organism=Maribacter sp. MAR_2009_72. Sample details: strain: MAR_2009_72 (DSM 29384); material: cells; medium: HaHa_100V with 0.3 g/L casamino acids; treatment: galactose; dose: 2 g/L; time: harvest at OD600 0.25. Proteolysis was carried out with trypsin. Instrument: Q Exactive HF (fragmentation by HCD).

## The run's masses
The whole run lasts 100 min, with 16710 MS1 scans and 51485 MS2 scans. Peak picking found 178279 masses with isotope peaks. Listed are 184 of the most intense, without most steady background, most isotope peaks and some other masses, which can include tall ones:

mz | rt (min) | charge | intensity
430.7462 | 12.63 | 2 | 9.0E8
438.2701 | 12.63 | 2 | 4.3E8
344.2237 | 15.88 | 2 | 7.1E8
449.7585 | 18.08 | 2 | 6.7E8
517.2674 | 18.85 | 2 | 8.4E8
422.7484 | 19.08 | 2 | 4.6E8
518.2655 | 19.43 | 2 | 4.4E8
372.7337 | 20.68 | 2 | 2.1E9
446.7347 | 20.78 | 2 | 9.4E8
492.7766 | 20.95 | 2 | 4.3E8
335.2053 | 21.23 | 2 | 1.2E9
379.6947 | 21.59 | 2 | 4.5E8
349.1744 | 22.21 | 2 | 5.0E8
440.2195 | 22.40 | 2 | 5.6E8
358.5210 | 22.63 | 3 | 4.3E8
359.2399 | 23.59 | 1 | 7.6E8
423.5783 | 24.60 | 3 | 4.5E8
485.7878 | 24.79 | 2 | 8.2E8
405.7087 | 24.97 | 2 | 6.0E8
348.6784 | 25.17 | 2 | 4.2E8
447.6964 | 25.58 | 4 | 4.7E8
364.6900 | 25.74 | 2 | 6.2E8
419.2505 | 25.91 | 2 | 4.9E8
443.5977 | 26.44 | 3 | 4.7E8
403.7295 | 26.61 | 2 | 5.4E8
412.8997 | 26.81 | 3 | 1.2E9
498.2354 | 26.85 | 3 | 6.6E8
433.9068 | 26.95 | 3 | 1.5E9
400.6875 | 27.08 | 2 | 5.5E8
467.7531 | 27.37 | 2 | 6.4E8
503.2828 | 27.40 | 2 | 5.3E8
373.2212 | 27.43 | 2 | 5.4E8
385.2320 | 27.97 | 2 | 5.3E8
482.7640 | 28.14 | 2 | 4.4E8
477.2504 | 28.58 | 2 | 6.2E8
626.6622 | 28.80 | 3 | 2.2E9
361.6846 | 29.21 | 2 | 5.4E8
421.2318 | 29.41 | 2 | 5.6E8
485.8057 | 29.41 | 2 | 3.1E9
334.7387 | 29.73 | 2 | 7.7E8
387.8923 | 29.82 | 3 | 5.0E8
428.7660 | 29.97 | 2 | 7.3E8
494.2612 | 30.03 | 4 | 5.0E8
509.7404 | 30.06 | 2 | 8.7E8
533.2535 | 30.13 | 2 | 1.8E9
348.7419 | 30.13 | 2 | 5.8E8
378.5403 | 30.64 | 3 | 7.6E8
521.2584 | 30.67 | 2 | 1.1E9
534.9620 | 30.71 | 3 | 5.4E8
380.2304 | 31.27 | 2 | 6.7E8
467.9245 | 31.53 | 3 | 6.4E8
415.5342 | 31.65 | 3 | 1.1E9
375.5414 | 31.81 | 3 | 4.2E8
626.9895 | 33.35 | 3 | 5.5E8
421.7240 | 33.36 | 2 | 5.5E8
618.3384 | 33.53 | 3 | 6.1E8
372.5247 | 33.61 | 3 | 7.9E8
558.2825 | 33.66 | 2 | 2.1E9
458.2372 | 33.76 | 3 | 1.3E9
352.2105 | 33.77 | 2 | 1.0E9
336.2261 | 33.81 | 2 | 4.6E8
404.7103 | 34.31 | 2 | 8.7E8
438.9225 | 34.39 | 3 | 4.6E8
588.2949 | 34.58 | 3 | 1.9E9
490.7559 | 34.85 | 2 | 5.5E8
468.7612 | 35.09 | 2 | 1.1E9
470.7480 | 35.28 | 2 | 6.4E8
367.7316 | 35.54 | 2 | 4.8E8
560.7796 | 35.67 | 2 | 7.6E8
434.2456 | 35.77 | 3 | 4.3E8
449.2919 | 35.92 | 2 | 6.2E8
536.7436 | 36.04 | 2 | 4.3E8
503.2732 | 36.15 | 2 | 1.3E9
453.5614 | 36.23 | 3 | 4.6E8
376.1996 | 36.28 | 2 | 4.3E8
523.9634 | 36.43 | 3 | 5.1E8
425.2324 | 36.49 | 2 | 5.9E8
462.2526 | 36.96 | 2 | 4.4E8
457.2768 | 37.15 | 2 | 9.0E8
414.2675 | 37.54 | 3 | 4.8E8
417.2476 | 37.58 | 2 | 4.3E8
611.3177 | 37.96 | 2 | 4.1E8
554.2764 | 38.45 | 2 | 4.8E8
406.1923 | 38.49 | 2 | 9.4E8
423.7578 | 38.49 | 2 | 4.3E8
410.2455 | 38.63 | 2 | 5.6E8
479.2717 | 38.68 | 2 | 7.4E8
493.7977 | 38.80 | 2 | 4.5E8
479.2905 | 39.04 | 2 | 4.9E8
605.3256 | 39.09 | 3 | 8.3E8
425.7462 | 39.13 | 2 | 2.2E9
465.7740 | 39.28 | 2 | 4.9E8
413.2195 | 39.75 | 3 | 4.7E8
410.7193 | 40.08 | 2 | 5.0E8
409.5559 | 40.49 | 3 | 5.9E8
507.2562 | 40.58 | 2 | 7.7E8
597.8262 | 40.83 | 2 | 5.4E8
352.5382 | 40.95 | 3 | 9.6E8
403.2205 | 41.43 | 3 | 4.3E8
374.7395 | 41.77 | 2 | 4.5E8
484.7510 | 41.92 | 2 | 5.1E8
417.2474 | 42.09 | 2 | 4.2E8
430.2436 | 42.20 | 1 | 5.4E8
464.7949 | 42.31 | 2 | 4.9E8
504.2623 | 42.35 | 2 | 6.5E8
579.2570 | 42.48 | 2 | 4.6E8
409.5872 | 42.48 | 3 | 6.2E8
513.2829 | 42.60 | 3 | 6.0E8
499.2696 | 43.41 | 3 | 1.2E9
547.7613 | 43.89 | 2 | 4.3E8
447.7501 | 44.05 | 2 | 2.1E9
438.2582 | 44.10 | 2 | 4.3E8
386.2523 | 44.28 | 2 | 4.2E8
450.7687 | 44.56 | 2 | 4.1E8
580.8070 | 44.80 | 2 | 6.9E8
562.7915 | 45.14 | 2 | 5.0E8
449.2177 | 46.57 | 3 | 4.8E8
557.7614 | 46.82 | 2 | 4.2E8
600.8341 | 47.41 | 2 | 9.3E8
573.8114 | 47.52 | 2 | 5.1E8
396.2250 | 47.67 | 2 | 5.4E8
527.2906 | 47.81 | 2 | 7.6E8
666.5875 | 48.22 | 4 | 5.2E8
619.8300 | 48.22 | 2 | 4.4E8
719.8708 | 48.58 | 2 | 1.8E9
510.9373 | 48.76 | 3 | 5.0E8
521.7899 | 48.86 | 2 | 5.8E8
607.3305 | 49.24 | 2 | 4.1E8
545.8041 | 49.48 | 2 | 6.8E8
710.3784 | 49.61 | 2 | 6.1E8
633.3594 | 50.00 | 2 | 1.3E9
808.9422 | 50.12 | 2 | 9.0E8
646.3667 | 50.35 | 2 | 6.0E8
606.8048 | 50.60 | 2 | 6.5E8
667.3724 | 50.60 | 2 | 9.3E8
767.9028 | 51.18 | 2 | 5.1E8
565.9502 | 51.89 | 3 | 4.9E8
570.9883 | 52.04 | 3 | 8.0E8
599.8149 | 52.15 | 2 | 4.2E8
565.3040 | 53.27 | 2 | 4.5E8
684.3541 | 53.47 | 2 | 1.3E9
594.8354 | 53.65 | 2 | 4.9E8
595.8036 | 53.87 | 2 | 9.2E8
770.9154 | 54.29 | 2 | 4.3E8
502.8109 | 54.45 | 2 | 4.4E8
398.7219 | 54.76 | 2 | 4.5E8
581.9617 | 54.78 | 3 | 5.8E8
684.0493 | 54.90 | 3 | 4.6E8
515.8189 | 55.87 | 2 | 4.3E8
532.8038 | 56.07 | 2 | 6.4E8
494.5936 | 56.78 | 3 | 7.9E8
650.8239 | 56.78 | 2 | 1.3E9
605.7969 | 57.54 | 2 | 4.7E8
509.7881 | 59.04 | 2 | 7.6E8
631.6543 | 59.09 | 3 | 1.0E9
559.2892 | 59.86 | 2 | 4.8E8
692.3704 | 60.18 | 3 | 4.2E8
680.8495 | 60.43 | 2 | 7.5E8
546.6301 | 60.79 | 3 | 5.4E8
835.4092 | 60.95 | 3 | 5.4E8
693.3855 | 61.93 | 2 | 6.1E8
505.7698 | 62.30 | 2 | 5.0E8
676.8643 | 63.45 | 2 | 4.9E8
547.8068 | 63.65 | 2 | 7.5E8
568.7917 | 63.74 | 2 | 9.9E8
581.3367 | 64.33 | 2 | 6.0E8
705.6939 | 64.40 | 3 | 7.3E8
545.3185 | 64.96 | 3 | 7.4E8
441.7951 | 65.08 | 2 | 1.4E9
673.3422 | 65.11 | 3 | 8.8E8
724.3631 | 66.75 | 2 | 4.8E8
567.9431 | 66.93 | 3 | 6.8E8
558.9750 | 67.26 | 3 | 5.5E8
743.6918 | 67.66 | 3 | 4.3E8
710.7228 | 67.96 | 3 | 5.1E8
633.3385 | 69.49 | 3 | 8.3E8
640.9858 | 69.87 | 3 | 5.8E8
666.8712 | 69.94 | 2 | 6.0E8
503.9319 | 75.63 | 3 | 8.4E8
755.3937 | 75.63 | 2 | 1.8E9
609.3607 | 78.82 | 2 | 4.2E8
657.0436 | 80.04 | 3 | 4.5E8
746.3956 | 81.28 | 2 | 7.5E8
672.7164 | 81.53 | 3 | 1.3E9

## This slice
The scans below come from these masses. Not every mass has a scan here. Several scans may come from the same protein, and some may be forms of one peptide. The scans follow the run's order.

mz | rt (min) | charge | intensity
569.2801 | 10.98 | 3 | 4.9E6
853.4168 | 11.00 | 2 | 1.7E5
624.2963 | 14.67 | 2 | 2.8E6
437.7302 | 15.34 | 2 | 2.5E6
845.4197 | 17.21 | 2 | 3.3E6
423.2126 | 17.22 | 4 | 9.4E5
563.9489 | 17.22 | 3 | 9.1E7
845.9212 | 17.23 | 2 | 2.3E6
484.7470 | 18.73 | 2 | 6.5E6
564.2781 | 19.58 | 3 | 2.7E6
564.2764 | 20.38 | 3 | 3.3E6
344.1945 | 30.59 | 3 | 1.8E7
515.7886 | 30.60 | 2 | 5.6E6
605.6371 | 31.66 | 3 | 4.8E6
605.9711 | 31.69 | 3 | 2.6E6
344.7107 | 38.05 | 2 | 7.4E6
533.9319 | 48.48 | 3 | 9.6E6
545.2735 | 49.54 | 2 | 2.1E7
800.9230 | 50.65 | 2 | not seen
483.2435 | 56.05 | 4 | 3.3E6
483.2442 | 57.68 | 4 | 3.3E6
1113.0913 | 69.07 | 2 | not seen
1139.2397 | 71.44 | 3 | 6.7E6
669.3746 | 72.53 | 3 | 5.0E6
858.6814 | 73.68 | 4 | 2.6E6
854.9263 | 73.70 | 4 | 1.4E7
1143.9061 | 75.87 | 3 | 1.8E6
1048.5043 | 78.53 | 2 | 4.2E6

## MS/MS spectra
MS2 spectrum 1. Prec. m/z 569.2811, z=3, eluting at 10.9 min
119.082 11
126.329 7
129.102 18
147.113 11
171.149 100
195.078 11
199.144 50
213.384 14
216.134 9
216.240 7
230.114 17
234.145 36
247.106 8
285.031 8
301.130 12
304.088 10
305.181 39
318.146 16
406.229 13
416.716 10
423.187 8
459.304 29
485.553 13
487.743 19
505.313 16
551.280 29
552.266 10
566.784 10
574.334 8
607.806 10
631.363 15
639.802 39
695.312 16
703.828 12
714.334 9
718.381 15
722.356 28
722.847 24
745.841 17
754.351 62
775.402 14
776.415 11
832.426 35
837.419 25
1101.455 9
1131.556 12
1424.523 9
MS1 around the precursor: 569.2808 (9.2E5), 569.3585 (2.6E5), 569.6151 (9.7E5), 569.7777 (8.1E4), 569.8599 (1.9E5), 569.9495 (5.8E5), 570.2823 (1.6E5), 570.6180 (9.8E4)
Interpreted peaks: 147.11 y1 +K; 459.30 y4 +GVR; 574.33 y5 +D; 631.36 y6 +G; 718.38 y7 +S; 775.40 y8 +G; 832.43 y9 +G; 416.72 y9 2+; 1131.56 y12 +GNQ; 639.80 y13 2+ +M[+15.9949]; 703.83 y14 2+ +Q; 754.35 y15 2+ +T; 199.14 b2 +VV; 129.10 y1-H2O; 695.31 y14-NH3 2+; 722.36 y15-CH4SO 2+; 745.84 y15-NH3 2+; 171.15 a2; 230.11 internal TQ
Peptide candidates:
1. VVTQM[+15.9949]GNQGGSGDGVRK [99%]

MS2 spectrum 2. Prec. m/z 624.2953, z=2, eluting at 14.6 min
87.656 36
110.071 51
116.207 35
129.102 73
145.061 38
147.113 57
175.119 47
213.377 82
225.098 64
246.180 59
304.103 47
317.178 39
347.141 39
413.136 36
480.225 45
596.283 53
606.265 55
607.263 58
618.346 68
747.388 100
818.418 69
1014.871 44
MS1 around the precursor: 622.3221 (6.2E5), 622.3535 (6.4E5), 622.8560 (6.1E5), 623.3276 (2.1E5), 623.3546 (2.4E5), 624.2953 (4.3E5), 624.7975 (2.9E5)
Interpreted peaks: 147.11 y1 +K; 246.18 y2 +V; 618.35 y6; 747.39 y7 +E; 818.42 y8 +A; 145.06 b2 +SG; 129.10 y1-H2O
Peptide candidates:
1. SGGNNAEAATEVK [95%]

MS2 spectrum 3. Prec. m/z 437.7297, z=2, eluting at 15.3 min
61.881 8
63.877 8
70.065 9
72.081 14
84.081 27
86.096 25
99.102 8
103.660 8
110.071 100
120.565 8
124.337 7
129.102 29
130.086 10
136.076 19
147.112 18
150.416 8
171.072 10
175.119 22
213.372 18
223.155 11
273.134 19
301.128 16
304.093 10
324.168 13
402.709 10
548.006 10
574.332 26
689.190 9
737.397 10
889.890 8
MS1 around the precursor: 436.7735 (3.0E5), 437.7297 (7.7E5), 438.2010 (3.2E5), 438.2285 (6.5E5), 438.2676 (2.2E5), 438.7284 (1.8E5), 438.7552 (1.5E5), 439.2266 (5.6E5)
Interpreted peaks: 175.12 y1 +R; 574.33 y5; 737.40 y6 +Y; 301.13 b2 +HY; 273.13 a2; 72.08 imm. V; 110.07 imm. H; 136.08 imm. Y
Peptide candidates:
1. HYNVSVR [55%]

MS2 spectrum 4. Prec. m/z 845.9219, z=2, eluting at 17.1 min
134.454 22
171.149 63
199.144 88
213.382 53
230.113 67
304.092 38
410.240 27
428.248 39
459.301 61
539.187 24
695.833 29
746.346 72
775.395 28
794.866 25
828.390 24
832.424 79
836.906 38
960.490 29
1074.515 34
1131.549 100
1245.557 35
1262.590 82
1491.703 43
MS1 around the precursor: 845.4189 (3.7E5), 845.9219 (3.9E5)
Interpreted peaks: 459.30 y4; 775.40 y8; 832.42 y9 +G; 960.49 y10 +Q; 1074.52 y11 +N; 1131.55 y12 +G; 1262.59 y13 +M; 695.83 y14 2+ +Q; 1491.70 y15 +T; 746.35 y15 2+; 199.14 b2 +VV; 428.25 b4 +TQ; 1245.56 y13-NH3; 410.24 b4-H2O; 171.15 a2; 836.91 p-NH3 2+; 230.11 internal TQ
Peptide candidates:
1. VVTQMGNQGGSGDGVRK with an M+1 precursor [99%]

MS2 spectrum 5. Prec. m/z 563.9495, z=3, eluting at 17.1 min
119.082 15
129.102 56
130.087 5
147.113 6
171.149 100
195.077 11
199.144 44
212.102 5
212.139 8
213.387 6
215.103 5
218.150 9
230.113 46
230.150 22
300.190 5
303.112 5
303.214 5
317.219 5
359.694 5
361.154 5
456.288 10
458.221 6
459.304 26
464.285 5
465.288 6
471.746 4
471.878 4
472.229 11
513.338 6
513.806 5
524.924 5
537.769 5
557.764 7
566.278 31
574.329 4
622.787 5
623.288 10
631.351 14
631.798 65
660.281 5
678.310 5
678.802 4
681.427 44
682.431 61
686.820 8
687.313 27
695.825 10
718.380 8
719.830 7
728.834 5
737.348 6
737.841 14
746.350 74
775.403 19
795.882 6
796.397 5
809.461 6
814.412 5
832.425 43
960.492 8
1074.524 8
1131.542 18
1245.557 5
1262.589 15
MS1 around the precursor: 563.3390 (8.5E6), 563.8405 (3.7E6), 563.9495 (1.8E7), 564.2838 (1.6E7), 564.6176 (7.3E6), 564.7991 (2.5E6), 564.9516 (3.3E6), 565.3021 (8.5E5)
Against scan 1, this peptide measures about 15.99 Da lighter. Shared peaks include that scan's y1, y4, y5, y6, y7, y8, y9 and y12. Moved by the same mass, divided by the ion's charge: scan 1's y13 2+ to 631.80, y14 2+ to 695.83, y15 2+ to 746.35.
Interpreted peaks: 147.11 y1 +K; 303.21 y2 +R; 459.30 y4 +GV; 574.33 y5 +D; 631.35 y6 +G; 718.38 y7 +S; 359.69 y7 2+; 775.40 y8 +G; 832.43 y9 +G; 960.49 y10 +Q; 1074.52 y11 +N; 537.77 y11 2+; 1131.54 y12 +G; 566.28 y12 2+; 1262.59 y13 +M; 631.80 y13 2+; 695.83 y14 2+ +Q; 746.35 y15 2+ +T; 795.88 y16 2+ +V; 199.14 b2 +VV; 300.19 b3 +T; 129.10 y1-H2O; 130.09 y1-NH3; 814.41 y9-H2O; 471.75 y10-H2O 2+; 472.23 y10-NH3 2+; 557.76 y12-NH3 2+; 1245.56 y13-NH3; 622.79 y13-H2O 2+; 623.29 y13-NH3 2+; 686.82 y14-H2O 2+; 687.31 y14-NH3 2+; 737.35 y15-H2O 2+; 737.84 y15-NH3 2+; 171.15 a2; 212.10 internal TQ-H2O; 230.11 internal TQ; 303.11 internal MGN; 361.15 internal TQM
Peptide candidates:
1. VVTQMGNQGGSGDGVRK [99%]

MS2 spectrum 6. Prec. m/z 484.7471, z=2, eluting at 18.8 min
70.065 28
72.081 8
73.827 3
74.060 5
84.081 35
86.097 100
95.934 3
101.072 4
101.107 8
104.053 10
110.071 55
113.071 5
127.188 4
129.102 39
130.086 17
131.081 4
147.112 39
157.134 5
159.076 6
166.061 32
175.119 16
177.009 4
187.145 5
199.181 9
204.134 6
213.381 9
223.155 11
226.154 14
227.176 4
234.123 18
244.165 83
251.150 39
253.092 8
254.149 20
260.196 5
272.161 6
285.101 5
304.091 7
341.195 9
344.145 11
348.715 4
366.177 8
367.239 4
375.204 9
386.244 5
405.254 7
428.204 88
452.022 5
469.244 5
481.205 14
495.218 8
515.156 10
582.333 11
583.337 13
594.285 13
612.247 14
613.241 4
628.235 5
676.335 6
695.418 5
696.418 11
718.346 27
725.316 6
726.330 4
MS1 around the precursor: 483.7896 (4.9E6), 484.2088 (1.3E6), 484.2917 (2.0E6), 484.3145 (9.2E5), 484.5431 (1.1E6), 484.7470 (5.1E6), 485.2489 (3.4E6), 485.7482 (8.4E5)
Interpreted peaks: 147.11 y1 +K; 244.17 y2 +P; 375.20 y3 +M; 718.35 y6 +DEV; 428.20 y7 2+ +H; 251.15 b2 +IH; 366.18 b3 +D; 495.22 b4 +E; 594.29 b5 +V; 129.10 y1-H2O; 130.09 y1-NH3; 226.15 y2-H2O; 223.16 a2; 253.09 internal HD; 344.15 internal DEV; 481.21 internal HDEV; 70.07 imm. P; 72.08 imm. V; 84.08 imm. K-NH3; 86.10 imm. L/I; 101.11 imm. K; 104.05 imm. M; 110.07 imm. H
Peptide candidates:
1. IHDEVMPK [99%]
Apparently also in the isolation window: GTLLIQHGK [z=2] - 159.08 b2; 204.13 y2; 272.16 b3; 341.20 y3; 582.33 y5; 695.42 y6

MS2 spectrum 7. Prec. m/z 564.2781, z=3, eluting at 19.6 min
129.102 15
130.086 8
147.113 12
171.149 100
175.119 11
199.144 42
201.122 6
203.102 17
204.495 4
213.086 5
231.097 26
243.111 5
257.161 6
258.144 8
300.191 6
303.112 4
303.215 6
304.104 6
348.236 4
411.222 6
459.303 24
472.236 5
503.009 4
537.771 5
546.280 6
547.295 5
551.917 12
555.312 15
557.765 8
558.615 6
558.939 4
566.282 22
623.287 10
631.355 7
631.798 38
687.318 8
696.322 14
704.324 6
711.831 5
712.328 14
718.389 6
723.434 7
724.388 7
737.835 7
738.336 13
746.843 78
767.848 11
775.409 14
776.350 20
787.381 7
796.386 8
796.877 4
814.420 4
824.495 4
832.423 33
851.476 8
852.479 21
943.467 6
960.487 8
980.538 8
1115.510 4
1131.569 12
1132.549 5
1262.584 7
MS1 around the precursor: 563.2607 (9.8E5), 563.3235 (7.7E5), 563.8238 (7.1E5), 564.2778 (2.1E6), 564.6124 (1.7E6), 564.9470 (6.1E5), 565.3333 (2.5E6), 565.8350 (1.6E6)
Relative to scan 5, this peptide measures about 0.99 Da heavier. The peaks in common include that scan's y7, y8, y9, y10, y11 2+, y12 2+, y13 and y13 2+. Moved by the same mass, divided by the ion's charge: that scan's y14 2+ to 696.32, y15 2+ to 746.84, y16 2+ to 796.39.
Interpreted peaks: 147.11 y1 +K; 303.22 y2 +R; 459.30 y4 +GV; 631.36 y6 +GD; 718.39 y7 +S; 775.41 y8 +G; 832.42 y9 +G; 960.49 y10 +Q; 537.77 y11 2+ +N; 1131.57 y12 +G; 566.28 y12 2+; 1262.58 y13 +M; 631.80 y13 2+; 696.32 y14 2+ +Q[+0.9840]; 746.84 y15 2+ +T; 796.39 y16 2+ +V; 199.14 b2 +VV; 300.19 b3 +T; 129.10 y1-H2O; 130.09 y1-NH3; 814.42 y9-H2O; 943.47 y10-NH3; 472.24 y10-NH3 2+; 557.77 y12-NH3 2+; 623.29 y13-NH3 2+; 687.32 y14-H2O 2+; 737.84 y15-H2O 2+; 738.34 y15-NH3 2+; 787.38 y16-H2O 2+; 411.22 b4-H2O; 171.15 a2; 201.12 internal VT; 203.10 internal TQ[+0.9840]-CO; 213.09 internal TQ[+0.9840]-H2O; 231.10 internal TQ[+0.9840]; 243.11 internal NQ; 303.11 internal MGN
Peptide candidates:
1. VVTQ[+0.9840]MGNQGGSGDGVRK [99%]

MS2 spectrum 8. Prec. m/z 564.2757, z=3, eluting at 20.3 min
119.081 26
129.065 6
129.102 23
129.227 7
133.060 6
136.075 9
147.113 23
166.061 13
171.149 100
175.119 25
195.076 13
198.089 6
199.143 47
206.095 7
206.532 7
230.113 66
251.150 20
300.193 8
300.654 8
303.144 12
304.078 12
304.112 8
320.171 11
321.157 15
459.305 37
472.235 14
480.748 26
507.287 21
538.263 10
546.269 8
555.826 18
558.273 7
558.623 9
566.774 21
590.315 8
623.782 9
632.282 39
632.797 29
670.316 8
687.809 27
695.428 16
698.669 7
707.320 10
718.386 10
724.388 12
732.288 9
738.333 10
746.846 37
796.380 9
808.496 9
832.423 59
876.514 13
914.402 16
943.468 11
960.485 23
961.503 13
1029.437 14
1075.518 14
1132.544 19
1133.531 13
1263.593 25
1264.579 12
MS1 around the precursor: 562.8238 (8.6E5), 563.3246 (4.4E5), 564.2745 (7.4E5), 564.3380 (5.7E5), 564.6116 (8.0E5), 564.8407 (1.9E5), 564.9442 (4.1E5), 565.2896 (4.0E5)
Same precursor as scan 7. A modification may sit on another residue here, which would move the fragments between the two sites. Recurring here: that scan's b3, y1, y4, y7, y9, y10, y15 2+ and y16 2+.
Interpreted peaks: 147.11 y1 +K; 459.31 y4 +GVR; 718.39 y7 +SGD; 832.42 y9 +GG; 960.49 y10 +Q; 480.75 y10 2+; 1075.52 y11 +N[+0.9840]; 538.26 y11 2+; 1132.54 y12 +G; 566.77 y12 2+; 1263.59 y13 +M; 632.28 y13 2+; 746.85 y15 2+ +TQ; 796.38 y16 2+ +V; 199.14 b2 +VV; 300.19 b3 +T; 129.10 y1-H2O; 943.47 y10-NH3; 472.24 y10-NH3 2+; 623.78 y13-NH3 2+; 687.81 y14-NH3 2+; 738.33 y15-NH3 2+; 171.15 a2; 558.27 p-H2O 3+; 230.11 internal TQ
Peptide candidates:
1. VVTQMGN[+0.9840]QGGSGDGVRK [99%]

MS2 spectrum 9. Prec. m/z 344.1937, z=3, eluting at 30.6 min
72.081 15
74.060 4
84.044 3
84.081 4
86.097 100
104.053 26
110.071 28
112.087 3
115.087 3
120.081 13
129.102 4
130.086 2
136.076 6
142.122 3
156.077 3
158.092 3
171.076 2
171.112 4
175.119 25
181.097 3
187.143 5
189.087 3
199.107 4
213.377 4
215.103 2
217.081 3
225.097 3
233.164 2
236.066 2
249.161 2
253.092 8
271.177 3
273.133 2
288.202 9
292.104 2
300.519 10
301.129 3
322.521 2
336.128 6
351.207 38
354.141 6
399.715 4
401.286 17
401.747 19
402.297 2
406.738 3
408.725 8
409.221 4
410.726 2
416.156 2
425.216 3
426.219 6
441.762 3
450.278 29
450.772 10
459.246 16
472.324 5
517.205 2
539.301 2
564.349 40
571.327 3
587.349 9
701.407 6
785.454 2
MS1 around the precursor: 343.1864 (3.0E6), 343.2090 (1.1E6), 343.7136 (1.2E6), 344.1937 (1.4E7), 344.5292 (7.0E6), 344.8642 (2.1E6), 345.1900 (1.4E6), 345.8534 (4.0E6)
Interpreted peaks: 175.12 y1 +R; 288.20 y2 +L; 401.29 y3 +I; 564.35 y4 +Y; 701.41 y5 +H; 351.21 y5 2+; 408.73 y6 2+ +D; 459.25 y7 2+ +T; 158.09 y1-NH3; 271.18 y2-NH3; 399.72 y6-H2O 2+; 187.14 a2; 189.09 internal TD-CO; 217.08 internal TD; 225.10 internal DH-CO; 253.09 internal DH; 273.13 internal HY-CO; 301.13 internal HY; 336.13 internal TDH-H2O; 354.14 internal TDH; 416.16 internal DHY; 517.21 internal TDHY; 74.06 imm. T; 86.10 imm. L/I; 110.07 imm. H; 112.09 imm. R-NH3; 136.08 imm. Y
Peptide candidates:
1. LTDHYILR [99%]

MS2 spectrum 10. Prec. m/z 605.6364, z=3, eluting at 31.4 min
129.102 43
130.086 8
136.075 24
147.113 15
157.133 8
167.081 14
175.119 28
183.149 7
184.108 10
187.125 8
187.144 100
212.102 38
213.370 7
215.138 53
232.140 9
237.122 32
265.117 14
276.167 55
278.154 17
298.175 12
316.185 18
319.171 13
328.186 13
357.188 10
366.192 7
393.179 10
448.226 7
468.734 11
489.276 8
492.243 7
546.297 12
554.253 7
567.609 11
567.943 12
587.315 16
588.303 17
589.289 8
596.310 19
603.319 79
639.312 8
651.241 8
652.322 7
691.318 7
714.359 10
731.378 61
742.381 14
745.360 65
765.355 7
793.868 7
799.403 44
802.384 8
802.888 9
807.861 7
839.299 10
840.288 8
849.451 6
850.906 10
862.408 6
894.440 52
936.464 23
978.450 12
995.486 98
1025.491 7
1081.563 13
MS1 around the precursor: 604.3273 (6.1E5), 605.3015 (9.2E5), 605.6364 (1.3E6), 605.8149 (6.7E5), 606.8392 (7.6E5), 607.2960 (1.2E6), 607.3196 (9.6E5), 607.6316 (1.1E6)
Interpreted peaks: 175.12 y1 +R; 742.38 y6; 799.40 y7 +G; 936.46 y8 +H; 468.73 y8 2+; 745.36 y13 2+; 802.38 y14 2+ +N; 850.91 y15 2+ +P; 567.61 y15 3+; 765.36 b7; 793.87 y14-NH3 2+; 183.15 a2; 567.94 y15 3+ isotope; 802.89 y14 2+ isotope
Peptide candidates:
1. IPNPDNNIHGPNENLR with an M+1 precursor [99%]

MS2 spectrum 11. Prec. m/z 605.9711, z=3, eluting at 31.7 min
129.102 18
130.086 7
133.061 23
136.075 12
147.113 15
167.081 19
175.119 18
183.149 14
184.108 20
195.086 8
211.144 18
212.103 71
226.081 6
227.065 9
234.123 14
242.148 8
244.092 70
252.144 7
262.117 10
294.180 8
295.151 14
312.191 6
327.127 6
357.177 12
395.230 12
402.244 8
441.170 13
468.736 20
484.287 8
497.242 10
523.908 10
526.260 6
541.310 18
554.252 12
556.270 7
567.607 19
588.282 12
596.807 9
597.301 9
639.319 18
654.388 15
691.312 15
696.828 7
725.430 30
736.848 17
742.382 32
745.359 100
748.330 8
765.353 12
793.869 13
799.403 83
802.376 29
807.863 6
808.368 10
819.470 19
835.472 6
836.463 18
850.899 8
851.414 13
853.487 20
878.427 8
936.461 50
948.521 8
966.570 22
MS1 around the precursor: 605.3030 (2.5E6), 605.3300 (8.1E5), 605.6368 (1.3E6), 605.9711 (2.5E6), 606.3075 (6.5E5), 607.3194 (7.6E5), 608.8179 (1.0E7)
Interpreted peaks: 175.12 y1 +R; 402.24 y3 +NL; 742.38 y6 +PNE; 799.40 y7 +G; 936.46 y8 +H; 468.74 y8 2+; 639.32 y11 2+ +NNI; 696.83 y12 2+ +D; 745.36 y13 2+ +P; 497.24 y13 3+; 802.38 y14 2+ +N; 850.90 y15 2+ +P; 567.61 y15 3+; 211.14 b2 +IP; 765.35 b7; 878.43 b8 +I; 736.85 y13-NH3 2+; 793.87 y14-NH3 2+; 748.33 b7-NH3; 183.15 a2; 184.11 internal PN-CO; 195.09 internal HG; 212.10 internal PN; 226.08 internal NE-H2O; 244.09 internal NE; 327.13 internal NPD; 357.18 internal ENL; 441.17 internal NPDN; 554.25 internal PDNNI; 691.31 internal PDNNIH
Peptide candidates:
1. IPNPDNNIHGPNENLR with an M+2 precursor [99%]

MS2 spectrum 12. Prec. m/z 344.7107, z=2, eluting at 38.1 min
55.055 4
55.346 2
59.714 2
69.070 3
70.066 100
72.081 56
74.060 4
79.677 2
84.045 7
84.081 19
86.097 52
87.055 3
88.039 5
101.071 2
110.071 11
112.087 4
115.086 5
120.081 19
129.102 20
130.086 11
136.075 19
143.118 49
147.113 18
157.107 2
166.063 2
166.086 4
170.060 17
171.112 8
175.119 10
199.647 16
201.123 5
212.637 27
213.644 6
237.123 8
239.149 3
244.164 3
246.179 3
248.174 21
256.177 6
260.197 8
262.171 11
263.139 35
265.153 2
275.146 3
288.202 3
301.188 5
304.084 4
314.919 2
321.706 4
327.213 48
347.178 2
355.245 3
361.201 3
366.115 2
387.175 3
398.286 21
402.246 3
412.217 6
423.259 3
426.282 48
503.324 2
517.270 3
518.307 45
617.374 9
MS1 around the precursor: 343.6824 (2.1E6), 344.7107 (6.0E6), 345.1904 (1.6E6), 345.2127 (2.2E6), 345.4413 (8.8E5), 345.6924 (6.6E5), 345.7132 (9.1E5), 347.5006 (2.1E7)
Interpreted peaks: 147.11 y1 +K; 518.31 y5; 617.37 y6 +V; 171.11 b2 +AV; 129.10 y1-H2O; 130.09 y1-NH3; 201.12 y2-NH3; 263.14 b6-NH3 2+; 143.12 a2; 72.08 imm. V; 84.08 imm. K-NH3; 112.09 imm. R-NH3
Peptide candidates:
1. AVGSRAK [25%]

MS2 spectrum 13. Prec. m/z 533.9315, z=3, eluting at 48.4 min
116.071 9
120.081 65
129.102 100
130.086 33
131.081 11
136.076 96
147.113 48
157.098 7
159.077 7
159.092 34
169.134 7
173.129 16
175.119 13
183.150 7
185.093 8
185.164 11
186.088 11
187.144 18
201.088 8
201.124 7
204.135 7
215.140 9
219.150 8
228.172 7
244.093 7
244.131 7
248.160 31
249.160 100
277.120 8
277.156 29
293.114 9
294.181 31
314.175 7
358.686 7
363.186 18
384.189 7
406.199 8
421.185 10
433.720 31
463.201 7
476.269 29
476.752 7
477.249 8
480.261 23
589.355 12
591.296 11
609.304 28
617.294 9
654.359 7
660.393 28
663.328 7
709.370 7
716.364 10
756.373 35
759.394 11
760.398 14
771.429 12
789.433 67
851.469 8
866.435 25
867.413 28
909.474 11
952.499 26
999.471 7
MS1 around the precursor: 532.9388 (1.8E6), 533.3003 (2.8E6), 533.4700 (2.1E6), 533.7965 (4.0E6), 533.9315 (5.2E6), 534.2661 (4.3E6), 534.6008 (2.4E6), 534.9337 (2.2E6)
Interpreted peaks: 147.11 y1 +K; 294.18 y2 +F; 480.26 y3 +W; 609.30 y4 +E; 756.37 y5 +F; 999.47 y7 +DQ; 228.17 b2 +VK; 716.36 b7; 358.69 b7 2+; 129.10 y1-H2O; 130.09 y1-NH3; 277.16 y2-NH3; 591.30 y4-H2O; 866.44 y6-H2O; 867.41 y6-NH3; 433.72 y6-H2O 2+; 463.20 internal FEW; 120.08 imm. F; 159.09 imm. W
Peptide candidates:
1. VKNASTDQFEWFK [99%]

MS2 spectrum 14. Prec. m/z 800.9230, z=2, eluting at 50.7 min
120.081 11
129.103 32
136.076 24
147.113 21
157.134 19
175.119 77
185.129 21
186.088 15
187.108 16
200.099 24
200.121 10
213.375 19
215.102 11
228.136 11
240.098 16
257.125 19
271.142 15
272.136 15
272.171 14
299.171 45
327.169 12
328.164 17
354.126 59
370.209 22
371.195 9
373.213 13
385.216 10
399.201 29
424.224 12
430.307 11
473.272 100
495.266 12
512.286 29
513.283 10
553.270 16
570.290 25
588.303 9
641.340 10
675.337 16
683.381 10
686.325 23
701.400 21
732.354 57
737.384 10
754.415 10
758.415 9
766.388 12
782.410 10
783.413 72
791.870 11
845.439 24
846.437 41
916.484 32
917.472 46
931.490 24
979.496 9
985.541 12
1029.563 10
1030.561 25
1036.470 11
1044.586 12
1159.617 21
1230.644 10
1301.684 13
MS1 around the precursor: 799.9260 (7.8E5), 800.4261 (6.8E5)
Interpreted peaks: 147.11 y1 +K; 473.27 y5; 588.30 y6 +D; 675.34 y7 +S; 732.35 y8 +G; 845.44 y9 +L; 916.48 y10 +A; 1029.56 y11 +L; 185.13 b2 +AI; 299.17 b3 +N; 370.21 b4 +A; 570.29 b6 +AE; 683.38 b7 +L; 754.42 b8 +A; 129.10 y1-H2O; 424.22 b5-NH3; 553.27 b6-NH3; 737.38 b8-NH3; 157.13 a2; 257.13 internal NAA; 327.17 internal PSAA; 846.44 y9 isotope; 1030.56 y11 isotope
Peptide candidates:
1. AINAAELALGSDPSAAK with an M+2 precursor [99%]

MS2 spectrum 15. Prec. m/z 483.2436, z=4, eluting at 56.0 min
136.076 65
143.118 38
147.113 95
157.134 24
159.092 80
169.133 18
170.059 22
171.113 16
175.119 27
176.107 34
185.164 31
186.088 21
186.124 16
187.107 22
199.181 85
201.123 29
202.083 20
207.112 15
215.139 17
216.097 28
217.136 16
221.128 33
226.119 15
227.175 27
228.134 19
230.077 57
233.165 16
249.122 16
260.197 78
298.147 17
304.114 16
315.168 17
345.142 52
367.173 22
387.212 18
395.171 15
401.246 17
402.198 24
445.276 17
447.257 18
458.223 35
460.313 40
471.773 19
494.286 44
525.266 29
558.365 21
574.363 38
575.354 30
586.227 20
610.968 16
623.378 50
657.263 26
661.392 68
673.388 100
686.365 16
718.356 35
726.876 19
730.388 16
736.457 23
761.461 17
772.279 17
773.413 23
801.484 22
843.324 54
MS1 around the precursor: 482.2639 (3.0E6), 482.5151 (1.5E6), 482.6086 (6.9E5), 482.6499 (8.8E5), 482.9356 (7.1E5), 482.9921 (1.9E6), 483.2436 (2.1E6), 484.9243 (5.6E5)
Interpreted peaks: 147.11 y1 +K; 260.20 y2 +I; 445.28 y4 +AN; 558.37 y5 +I; 673.39 y6 +D; 801.48 y7 +K; 401.25 y7 2+; 494.29 y8 2+ +W; 610.97 y16 3+; 171.11 b2 +VA; 143.12 a2; 136.08 imm. Y; 159.09 imm. W
Peptide candidates:
1. VANAHGYDN[+0.9840]WKDIANIK [45%]
2. VAN[+0.9840]AHGYDNWKDIANIK [25%]
3. VANAHGYDNWKDIANIK with an M+1 precursor [20%]

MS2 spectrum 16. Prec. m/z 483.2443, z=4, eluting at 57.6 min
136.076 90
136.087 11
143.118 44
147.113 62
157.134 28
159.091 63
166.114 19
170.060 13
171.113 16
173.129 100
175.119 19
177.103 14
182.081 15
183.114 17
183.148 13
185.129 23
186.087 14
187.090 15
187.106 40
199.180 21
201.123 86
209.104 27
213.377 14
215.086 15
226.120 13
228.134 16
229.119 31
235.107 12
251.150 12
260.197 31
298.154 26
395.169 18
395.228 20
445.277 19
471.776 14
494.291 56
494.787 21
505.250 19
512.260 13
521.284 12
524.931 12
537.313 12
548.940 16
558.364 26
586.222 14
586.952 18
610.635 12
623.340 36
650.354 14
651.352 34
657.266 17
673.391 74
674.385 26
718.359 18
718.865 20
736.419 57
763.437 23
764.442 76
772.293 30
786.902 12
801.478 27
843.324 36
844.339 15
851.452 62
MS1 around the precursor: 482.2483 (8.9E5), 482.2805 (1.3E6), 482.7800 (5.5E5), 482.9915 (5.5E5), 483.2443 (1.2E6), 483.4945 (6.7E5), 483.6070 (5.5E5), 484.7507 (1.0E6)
Interpreted peaks: 147.11 y1 +K; 260.20 y2 +I; 445.28 y4 +AN; 558.36 y5 +I; 673.39 y6 +D; 801.48 y7 +K; 494.29 y8 2+ +W; 718.87 y12 2+; 548.94 y14 3+ +AH; 586.95 y15 3+ +N; 610.64 y16 3+ +A; 171.11 b2 +VA; 143.12 a2; 136.08 imm. Y; 159.09 imm. W
Peptide candidates:
1. VANAHGYDNWKDIANIK with an M+1 precursor [65%]
2. VAN[+0.9840]AHGYDNWKDIANIK [25%]
3. VANAHGYDN[+0.9840]WKDIANIK [5%]

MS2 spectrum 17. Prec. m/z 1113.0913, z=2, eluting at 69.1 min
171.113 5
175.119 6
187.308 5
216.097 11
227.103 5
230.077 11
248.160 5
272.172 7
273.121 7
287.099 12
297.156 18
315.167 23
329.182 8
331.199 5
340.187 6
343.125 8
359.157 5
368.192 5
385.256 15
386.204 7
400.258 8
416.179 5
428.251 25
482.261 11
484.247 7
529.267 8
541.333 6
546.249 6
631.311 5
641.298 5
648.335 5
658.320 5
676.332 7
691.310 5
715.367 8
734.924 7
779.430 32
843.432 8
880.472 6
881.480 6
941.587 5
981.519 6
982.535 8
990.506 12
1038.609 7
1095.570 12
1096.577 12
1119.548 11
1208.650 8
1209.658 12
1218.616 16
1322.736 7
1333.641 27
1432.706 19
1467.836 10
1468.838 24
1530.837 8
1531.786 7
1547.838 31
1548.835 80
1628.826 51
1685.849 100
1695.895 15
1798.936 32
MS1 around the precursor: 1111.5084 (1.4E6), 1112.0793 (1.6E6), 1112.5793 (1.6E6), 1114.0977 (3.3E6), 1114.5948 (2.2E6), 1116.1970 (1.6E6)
Interpreted peaks: nothing assigned
Peptide candidates: unknown

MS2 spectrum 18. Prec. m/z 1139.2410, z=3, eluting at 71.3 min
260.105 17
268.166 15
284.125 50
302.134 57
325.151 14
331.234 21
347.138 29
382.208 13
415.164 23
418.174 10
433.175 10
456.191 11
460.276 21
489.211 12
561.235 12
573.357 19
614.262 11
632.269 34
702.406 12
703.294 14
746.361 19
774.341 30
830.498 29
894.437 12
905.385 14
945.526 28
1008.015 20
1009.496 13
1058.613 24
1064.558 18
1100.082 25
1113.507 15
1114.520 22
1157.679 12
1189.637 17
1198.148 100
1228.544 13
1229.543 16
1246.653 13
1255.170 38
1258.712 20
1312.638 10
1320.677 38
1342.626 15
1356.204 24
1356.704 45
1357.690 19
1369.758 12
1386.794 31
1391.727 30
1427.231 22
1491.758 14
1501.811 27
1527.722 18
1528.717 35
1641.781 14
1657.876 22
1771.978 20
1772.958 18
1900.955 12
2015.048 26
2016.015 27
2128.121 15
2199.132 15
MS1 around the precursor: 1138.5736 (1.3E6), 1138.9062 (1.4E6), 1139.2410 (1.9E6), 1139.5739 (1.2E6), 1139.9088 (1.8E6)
Interpreted peaks: 331.23 y3 +IAK; 460.28 y4 +E; 573.36 y5 +I; 702.41 y6 +E; 830.50 y7 +K; 945.53 y8 +D; 1058.61 y9 +I; 1157.68 y10 +V; 1258.71 y11 +T; 1386.79 y12 +Q; 1501.81 y13 +D; 1657.88 y15 +GV; 1771.98 y16 +N; 1900.96 y17 +E; 2015.05 y18 +N; 1008.02 y18 2+; 2128.12 y19 +L; 1064.56 y19 2+; 2199.13 y20 +A; 1100.08 y20 2+; 1198.15 y22 2+ +PV; 1255.17 y23 2+ +N; 1320.68 y24 2+ +M; 1356.20 y25 2+ +A; 1391.73 y26 2+ +A; 1427.23 y27 2+ +A; 302.13 b3 +DVS; 433.18 b4 +M; 561.24 b5 +Q; 632.27 b6 +A; 703.29 b7 +A; 774.34 b8 +A; 905.39 b9 +M; 1369.76 y12-NH3; 1189.64 y22-NH3 2+; 1246.65 y23-NH3 2+; 284.13 b3-H2O; 415.16 b4-H2O; 614.26 b6-H2O; 260.11 internal MQ; 268.17 internal PVA; 347.14 internal SMQ; 382.21 internal NPVA; 418.17 internal SMQA; 1356.70 y25 2+ isotope
Peptide candidates:
1. DVSMQAAAMNPVALNENGVDQTVIDKEIEIAK with an M+2 precursor [99%]

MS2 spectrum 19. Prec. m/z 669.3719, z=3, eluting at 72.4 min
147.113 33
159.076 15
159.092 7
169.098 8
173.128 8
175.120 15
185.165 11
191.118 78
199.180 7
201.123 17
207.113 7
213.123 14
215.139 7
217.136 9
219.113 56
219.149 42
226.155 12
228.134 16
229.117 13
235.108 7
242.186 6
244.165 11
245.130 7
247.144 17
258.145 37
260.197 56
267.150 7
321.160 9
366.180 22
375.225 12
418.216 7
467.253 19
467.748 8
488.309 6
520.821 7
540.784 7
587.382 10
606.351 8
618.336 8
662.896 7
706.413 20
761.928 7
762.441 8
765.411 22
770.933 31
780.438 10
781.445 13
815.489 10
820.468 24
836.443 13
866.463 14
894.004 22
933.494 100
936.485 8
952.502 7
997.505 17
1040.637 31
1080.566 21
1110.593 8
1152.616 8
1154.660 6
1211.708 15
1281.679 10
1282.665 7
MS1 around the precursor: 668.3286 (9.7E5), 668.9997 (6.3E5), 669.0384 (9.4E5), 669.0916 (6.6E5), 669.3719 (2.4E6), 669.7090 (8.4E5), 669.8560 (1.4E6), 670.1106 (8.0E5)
Interpreted peaks: nothing assigned
Peptide candidates: no peptide assigned
Some peaks fit a peptide that may have been co-isolated: SAVFPAFSLGWR [z=2] - 159.08 b2; 175.12 y1; 258.15 b3; 618.34 y5; 836.44 y7; 933.49 y8; 1080.57 y9

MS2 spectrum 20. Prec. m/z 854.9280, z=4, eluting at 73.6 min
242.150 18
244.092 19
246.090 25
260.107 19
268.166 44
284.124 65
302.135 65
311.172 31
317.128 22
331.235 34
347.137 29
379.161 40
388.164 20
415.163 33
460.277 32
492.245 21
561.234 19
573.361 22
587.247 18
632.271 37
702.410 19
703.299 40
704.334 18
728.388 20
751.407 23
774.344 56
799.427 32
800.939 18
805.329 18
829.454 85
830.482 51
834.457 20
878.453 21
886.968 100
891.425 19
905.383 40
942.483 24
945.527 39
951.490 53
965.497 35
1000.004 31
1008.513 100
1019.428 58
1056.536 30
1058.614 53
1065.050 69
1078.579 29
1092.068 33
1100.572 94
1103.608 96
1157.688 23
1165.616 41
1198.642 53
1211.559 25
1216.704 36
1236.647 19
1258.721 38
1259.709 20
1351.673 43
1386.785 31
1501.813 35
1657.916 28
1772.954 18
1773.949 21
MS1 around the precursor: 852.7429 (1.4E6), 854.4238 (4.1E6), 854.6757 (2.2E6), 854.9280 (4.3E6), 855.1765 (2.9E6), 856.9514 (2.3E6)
Interpreted peaks: 331.24 y3 +IAK; 460.28 y4 +E; 573.36 y5 +I; 702.41 y6 +E; 945.53 y8 +DK; 1058.61 y9 +I; 1157.69 y10 +V; 1258.72 y11 +T; 1386.79 y12 +Q; 1501.81 y13 +D; 751.41 y13 2+; 800.94 y14 2+ +V; 1657.92 y15 +G; 829.45 y15 2+; 886.97 y16 2+ +N[+0.9840]; 951.49 y17 2+ +E; 1008.51 y18 2+ +N; 1065.05 y19 2+ +L; 1100.57 y20 2+ +A; 1198.64 y22 2+ +PV; 799.43 y22 3+; 302.14 b3 +DVS; 561.23 b5 +MQ; 632.27 b6 +A; 774.34 b8 +AA; 905.38 b9 +M; 1019.43 b10 +N; 878.45 y16-NH3 2+; 942.48 y17-H2O 2+; 1000.00 y18-NH3 2+; 1056.54 y19-NH3 2+; 1092.07 y20-NH3 2+; 284.12 b3-H2O; 415.16 b4-H2O; 244.09 internal NE; 246.09 internal MN; 260.11 internal MQ; 268.17 internal PVA; 311.17 internal NPV; 317.13 internal AMN; 347.14 internal SMQ; 388.16 internal AAMN
Peptide candidates:
1. DVSMQAAAMNPVALNEN[+0.9840]GVDQTVIDKEIEIAK with an M+2 precursor [90%]

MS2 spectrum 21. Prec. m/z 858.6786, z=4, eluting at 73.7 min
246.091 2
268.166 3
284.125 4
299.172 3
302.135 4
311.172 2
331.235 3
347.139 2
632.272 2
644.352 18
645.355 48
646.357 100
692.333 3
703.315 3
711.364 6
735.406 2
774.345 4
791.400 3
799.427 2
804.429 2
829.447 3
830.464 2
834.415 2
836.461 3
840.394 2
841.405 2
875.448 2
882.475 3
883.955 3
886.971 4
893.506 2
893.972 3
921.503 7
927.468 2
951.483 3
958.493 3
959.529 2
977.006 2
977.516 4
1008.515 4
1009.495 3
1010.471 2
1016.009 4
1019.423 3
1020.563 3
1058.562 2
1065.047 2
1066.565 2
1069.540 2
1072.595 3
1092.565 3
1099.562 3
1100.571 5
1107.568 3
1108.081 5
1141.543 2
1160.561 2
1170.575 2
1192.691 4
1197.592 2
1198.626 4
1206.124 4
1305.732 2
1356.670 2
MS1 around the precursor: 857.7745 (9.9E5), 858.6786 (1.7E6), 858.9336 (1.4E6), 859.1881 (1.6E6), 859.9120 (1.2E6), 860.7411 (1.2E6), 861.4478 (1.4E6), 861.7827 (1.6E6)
Interpreted peaks: 331.24 y3 +IAK; 829.45 y15 2+; 886.97 y16 2+ +N[+0.9840]; 951.48 y17 2+ +E; 1008.52 y18 2+ +N; 1065.05 y19 2+ +L; 1100.57 y20 2+ +A; 1198.63 y22 2+ +PV; 799.43 y22 3+; 302.14 b3 +DVS; 632.27 b6 +MQA; 703.32 b7 +A; 774.35 b8 +A; 284.13 b3-H2O
Peptide candidates:
1. DVSMQAAAM[+15.9949]NPVALNEN[+0.9840]GVDQTVIDKEIEIAK with an M+1 precursor [85%]

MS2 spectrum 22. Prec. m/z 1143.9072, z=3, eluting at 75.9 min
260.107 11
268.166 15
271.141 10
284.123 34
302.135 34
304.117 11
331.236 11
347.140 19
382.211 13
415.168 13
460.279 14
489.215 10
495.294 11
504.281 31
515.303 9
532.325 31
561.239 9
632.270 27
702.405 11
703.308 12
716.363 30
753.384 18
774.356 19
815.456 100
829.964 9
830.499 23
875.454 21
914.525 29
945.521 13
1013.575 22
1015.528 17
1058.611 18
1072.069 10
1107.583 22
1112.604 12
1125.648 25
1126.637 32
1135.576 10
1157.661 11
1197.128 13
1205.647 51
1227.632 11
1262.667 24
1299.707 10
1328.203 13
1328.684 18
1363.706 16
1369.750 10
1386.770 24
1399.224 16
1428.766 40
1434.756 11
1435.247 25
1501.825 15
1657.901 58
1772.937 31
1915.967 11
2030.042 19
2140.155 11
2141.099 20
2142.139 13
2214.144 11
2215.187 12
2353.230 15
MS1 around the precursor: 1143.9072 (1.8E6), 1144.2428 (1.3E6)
Interpreted peaks: 331.24 y3 +IAK; 460.28 y4 +E; 702.41 y6 +EI; 830.50 y7 +K; 945.52 y8 +D; 1058.61 y9 +I; 1157.66 y10 +V; 1386.77 y12 +QT; 1501.83 y13 +D; 1657.90 y15 +GV; 1328.68 y24 2+; 1435.25 y27 2+ +AAA; 302.14 b3 +DVS; 561.24 b5 +MQ; 632.27 b6 +A; 703.31 b7 +A; 774.36 b8 +A; 1369.75 y12-NH3; 284.12 b3-H2O; 415.17 b4-H2O; 268.17 internal PVA; 271.14 internal QAA; 347.14 internal SMQ; 382.21 internal NPVA; 495.29 internal PVALN
Peptide candidates:
1. DVSMQAAAM[+15.9949]NPVALNENGVDQTVIDKEIEIAK [90%]

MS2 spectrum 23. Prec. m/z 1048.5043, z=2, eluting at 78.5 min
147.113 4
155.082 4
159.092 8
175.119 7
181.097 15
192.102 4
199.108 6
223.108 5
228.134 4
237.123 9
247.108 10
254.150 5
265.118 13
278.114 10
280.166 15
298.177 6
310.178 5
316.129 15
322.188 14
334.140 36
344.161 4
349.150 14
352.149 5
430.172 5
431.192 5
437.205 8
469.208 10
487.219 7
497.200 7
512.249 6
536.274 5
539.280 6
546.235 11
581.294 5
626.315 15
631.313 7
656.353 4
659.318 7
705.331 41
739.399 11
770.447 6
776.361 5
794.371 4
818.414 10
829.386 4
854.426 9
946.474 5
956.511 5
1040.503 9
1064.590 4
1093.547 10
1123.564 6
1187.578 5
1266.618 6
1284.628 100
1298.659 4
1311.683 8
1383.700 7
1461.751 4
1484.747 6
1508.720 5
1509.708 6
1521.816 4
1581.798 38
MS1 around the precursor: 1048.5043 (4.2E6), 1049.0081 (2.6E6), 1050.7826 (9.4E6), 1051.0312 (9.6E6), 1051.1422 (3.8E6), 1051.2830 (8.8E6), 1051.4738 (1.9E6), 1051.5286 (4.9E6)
Interpreted peaks: 147.11 y1 +K; 539.28 y5; 626.32 y6 +S; 739.40 y7 +I; 854.43 y8 +D; 1040.50 y9 +W; 1187.58 y10 +F; 1284.63 y11 +P; 1383.70 y12 +V; 1484.75 y13 +T; 1581.80 y14 +P; 265.12 b2 +YT; 352.15 b3 +S; 512.25 y9-NH3 2+; 1266.62 y11-H2O; 247.11 b2-H2O; 334.14 b3-H2O; 497.20 b4-H2O; 794.37 b7-H2O; 237.12 a2; 181.10 internal PT-H2O; 199.11 internal PT; 280.17 internal PTV-H2O; 298.18 internal PTV; 546.24 internal PFWD; 659.32 internal PFWDI; 159.09 imm. W
Peptide candidates:
1. YTSYPTVPFWDISTFSGK [99%]

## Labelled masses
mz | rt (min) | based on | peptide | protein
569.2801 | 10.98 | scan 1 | VVTQM[+15.9949]GNQGGSGDGVRK | -
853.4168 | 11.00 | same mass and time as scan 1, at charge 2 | VVTQM[+15.9949]GNQGGSGDGVRK | -
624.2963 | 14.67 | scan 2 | SGGNNAEAATEVK | -
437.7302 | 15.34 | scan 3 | HYNVSVR (uncertain) | GTP 3',8-cyclase (A0A1H4Q2V0), if the peptide is right
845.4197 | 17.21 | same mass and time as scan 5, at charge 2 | VVTQMGNQGGSGDGVRK | -
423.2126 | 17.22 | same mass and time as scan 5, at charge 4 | VVTQMGNQGGSGDGVRK | -
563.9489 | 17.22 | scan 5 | VVTQMGNQGGSGDGVRK | -
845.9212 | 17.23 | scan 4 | VVTQMGNQGGSGDGVRK with an M+1 precursor | -
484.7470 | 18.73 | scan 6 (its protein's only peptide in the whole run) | IHDEVMPK | Uncharacterized protein (A0ABY0UZ88) (rests on one peptide)
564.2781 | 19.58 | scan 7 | VVTQ[+0.9840]MGNQGGSGDGVRK | -
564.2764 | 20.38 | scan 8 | VVTQMGN[+0.9840]QGGSGDGVRK | -
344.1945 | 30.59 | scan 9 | LTDHYILR | -
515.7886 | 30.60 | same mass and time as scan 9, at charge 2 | LTDHYILR | -
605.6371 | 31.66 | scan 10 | IPNPDNNIHGPNENLR with an M+1 precursor | -
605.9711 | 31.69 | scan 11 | IPNPDNNIHGPNENLR with an M+2 precursor | -
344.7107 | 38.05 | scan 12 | AVGSRAK (only a guess) | GTP 3',8-cyclase (A0A1H4Q2V0), if the peptide is right
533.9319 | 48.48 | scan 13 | VKNASTDQFEWFK | -
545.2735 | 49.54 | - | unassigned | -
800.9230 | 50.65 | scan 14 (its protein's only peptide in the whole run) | AINAAELALGSDPSAAK with an M+2 precursor | L-serine dehydratase (A0ABY0UHY8) (rests on one peptide)
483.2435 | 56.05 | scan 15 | VANAHGYDN[+0.9840]WKDIANIK (uncertain) | -
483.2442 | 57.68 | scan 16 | VANAHGYDNWKDIANIK with an M+1 precursor (uncertain) | -
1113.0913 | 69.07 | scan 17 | unassigned | -
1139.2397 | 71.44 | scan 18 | DVSMQAAAMNPVALNENGVDQTVIDKEIEIAK with an M+2 precursor | -
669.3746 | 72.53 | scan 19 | unassigned | -
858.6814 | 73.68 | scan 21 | DVSMQAAAM[+15.9949]NPVALNEN[+0.9840]GVDQTVIDKEIEIAK with an M+1 precursor | -
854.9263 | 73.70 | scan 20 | DVSMQAAAMNPVALNEN[+0.9840]GVDQTVIDKEIEIAK with an M+2 precursor | -
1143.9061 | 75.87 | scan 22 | DVSMQAAAM[+15.9949]NPVALNENGVDQTVIDKEIEIAK | -
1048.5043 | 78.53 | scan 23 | YTSYPTVPFWDISTFSGK | -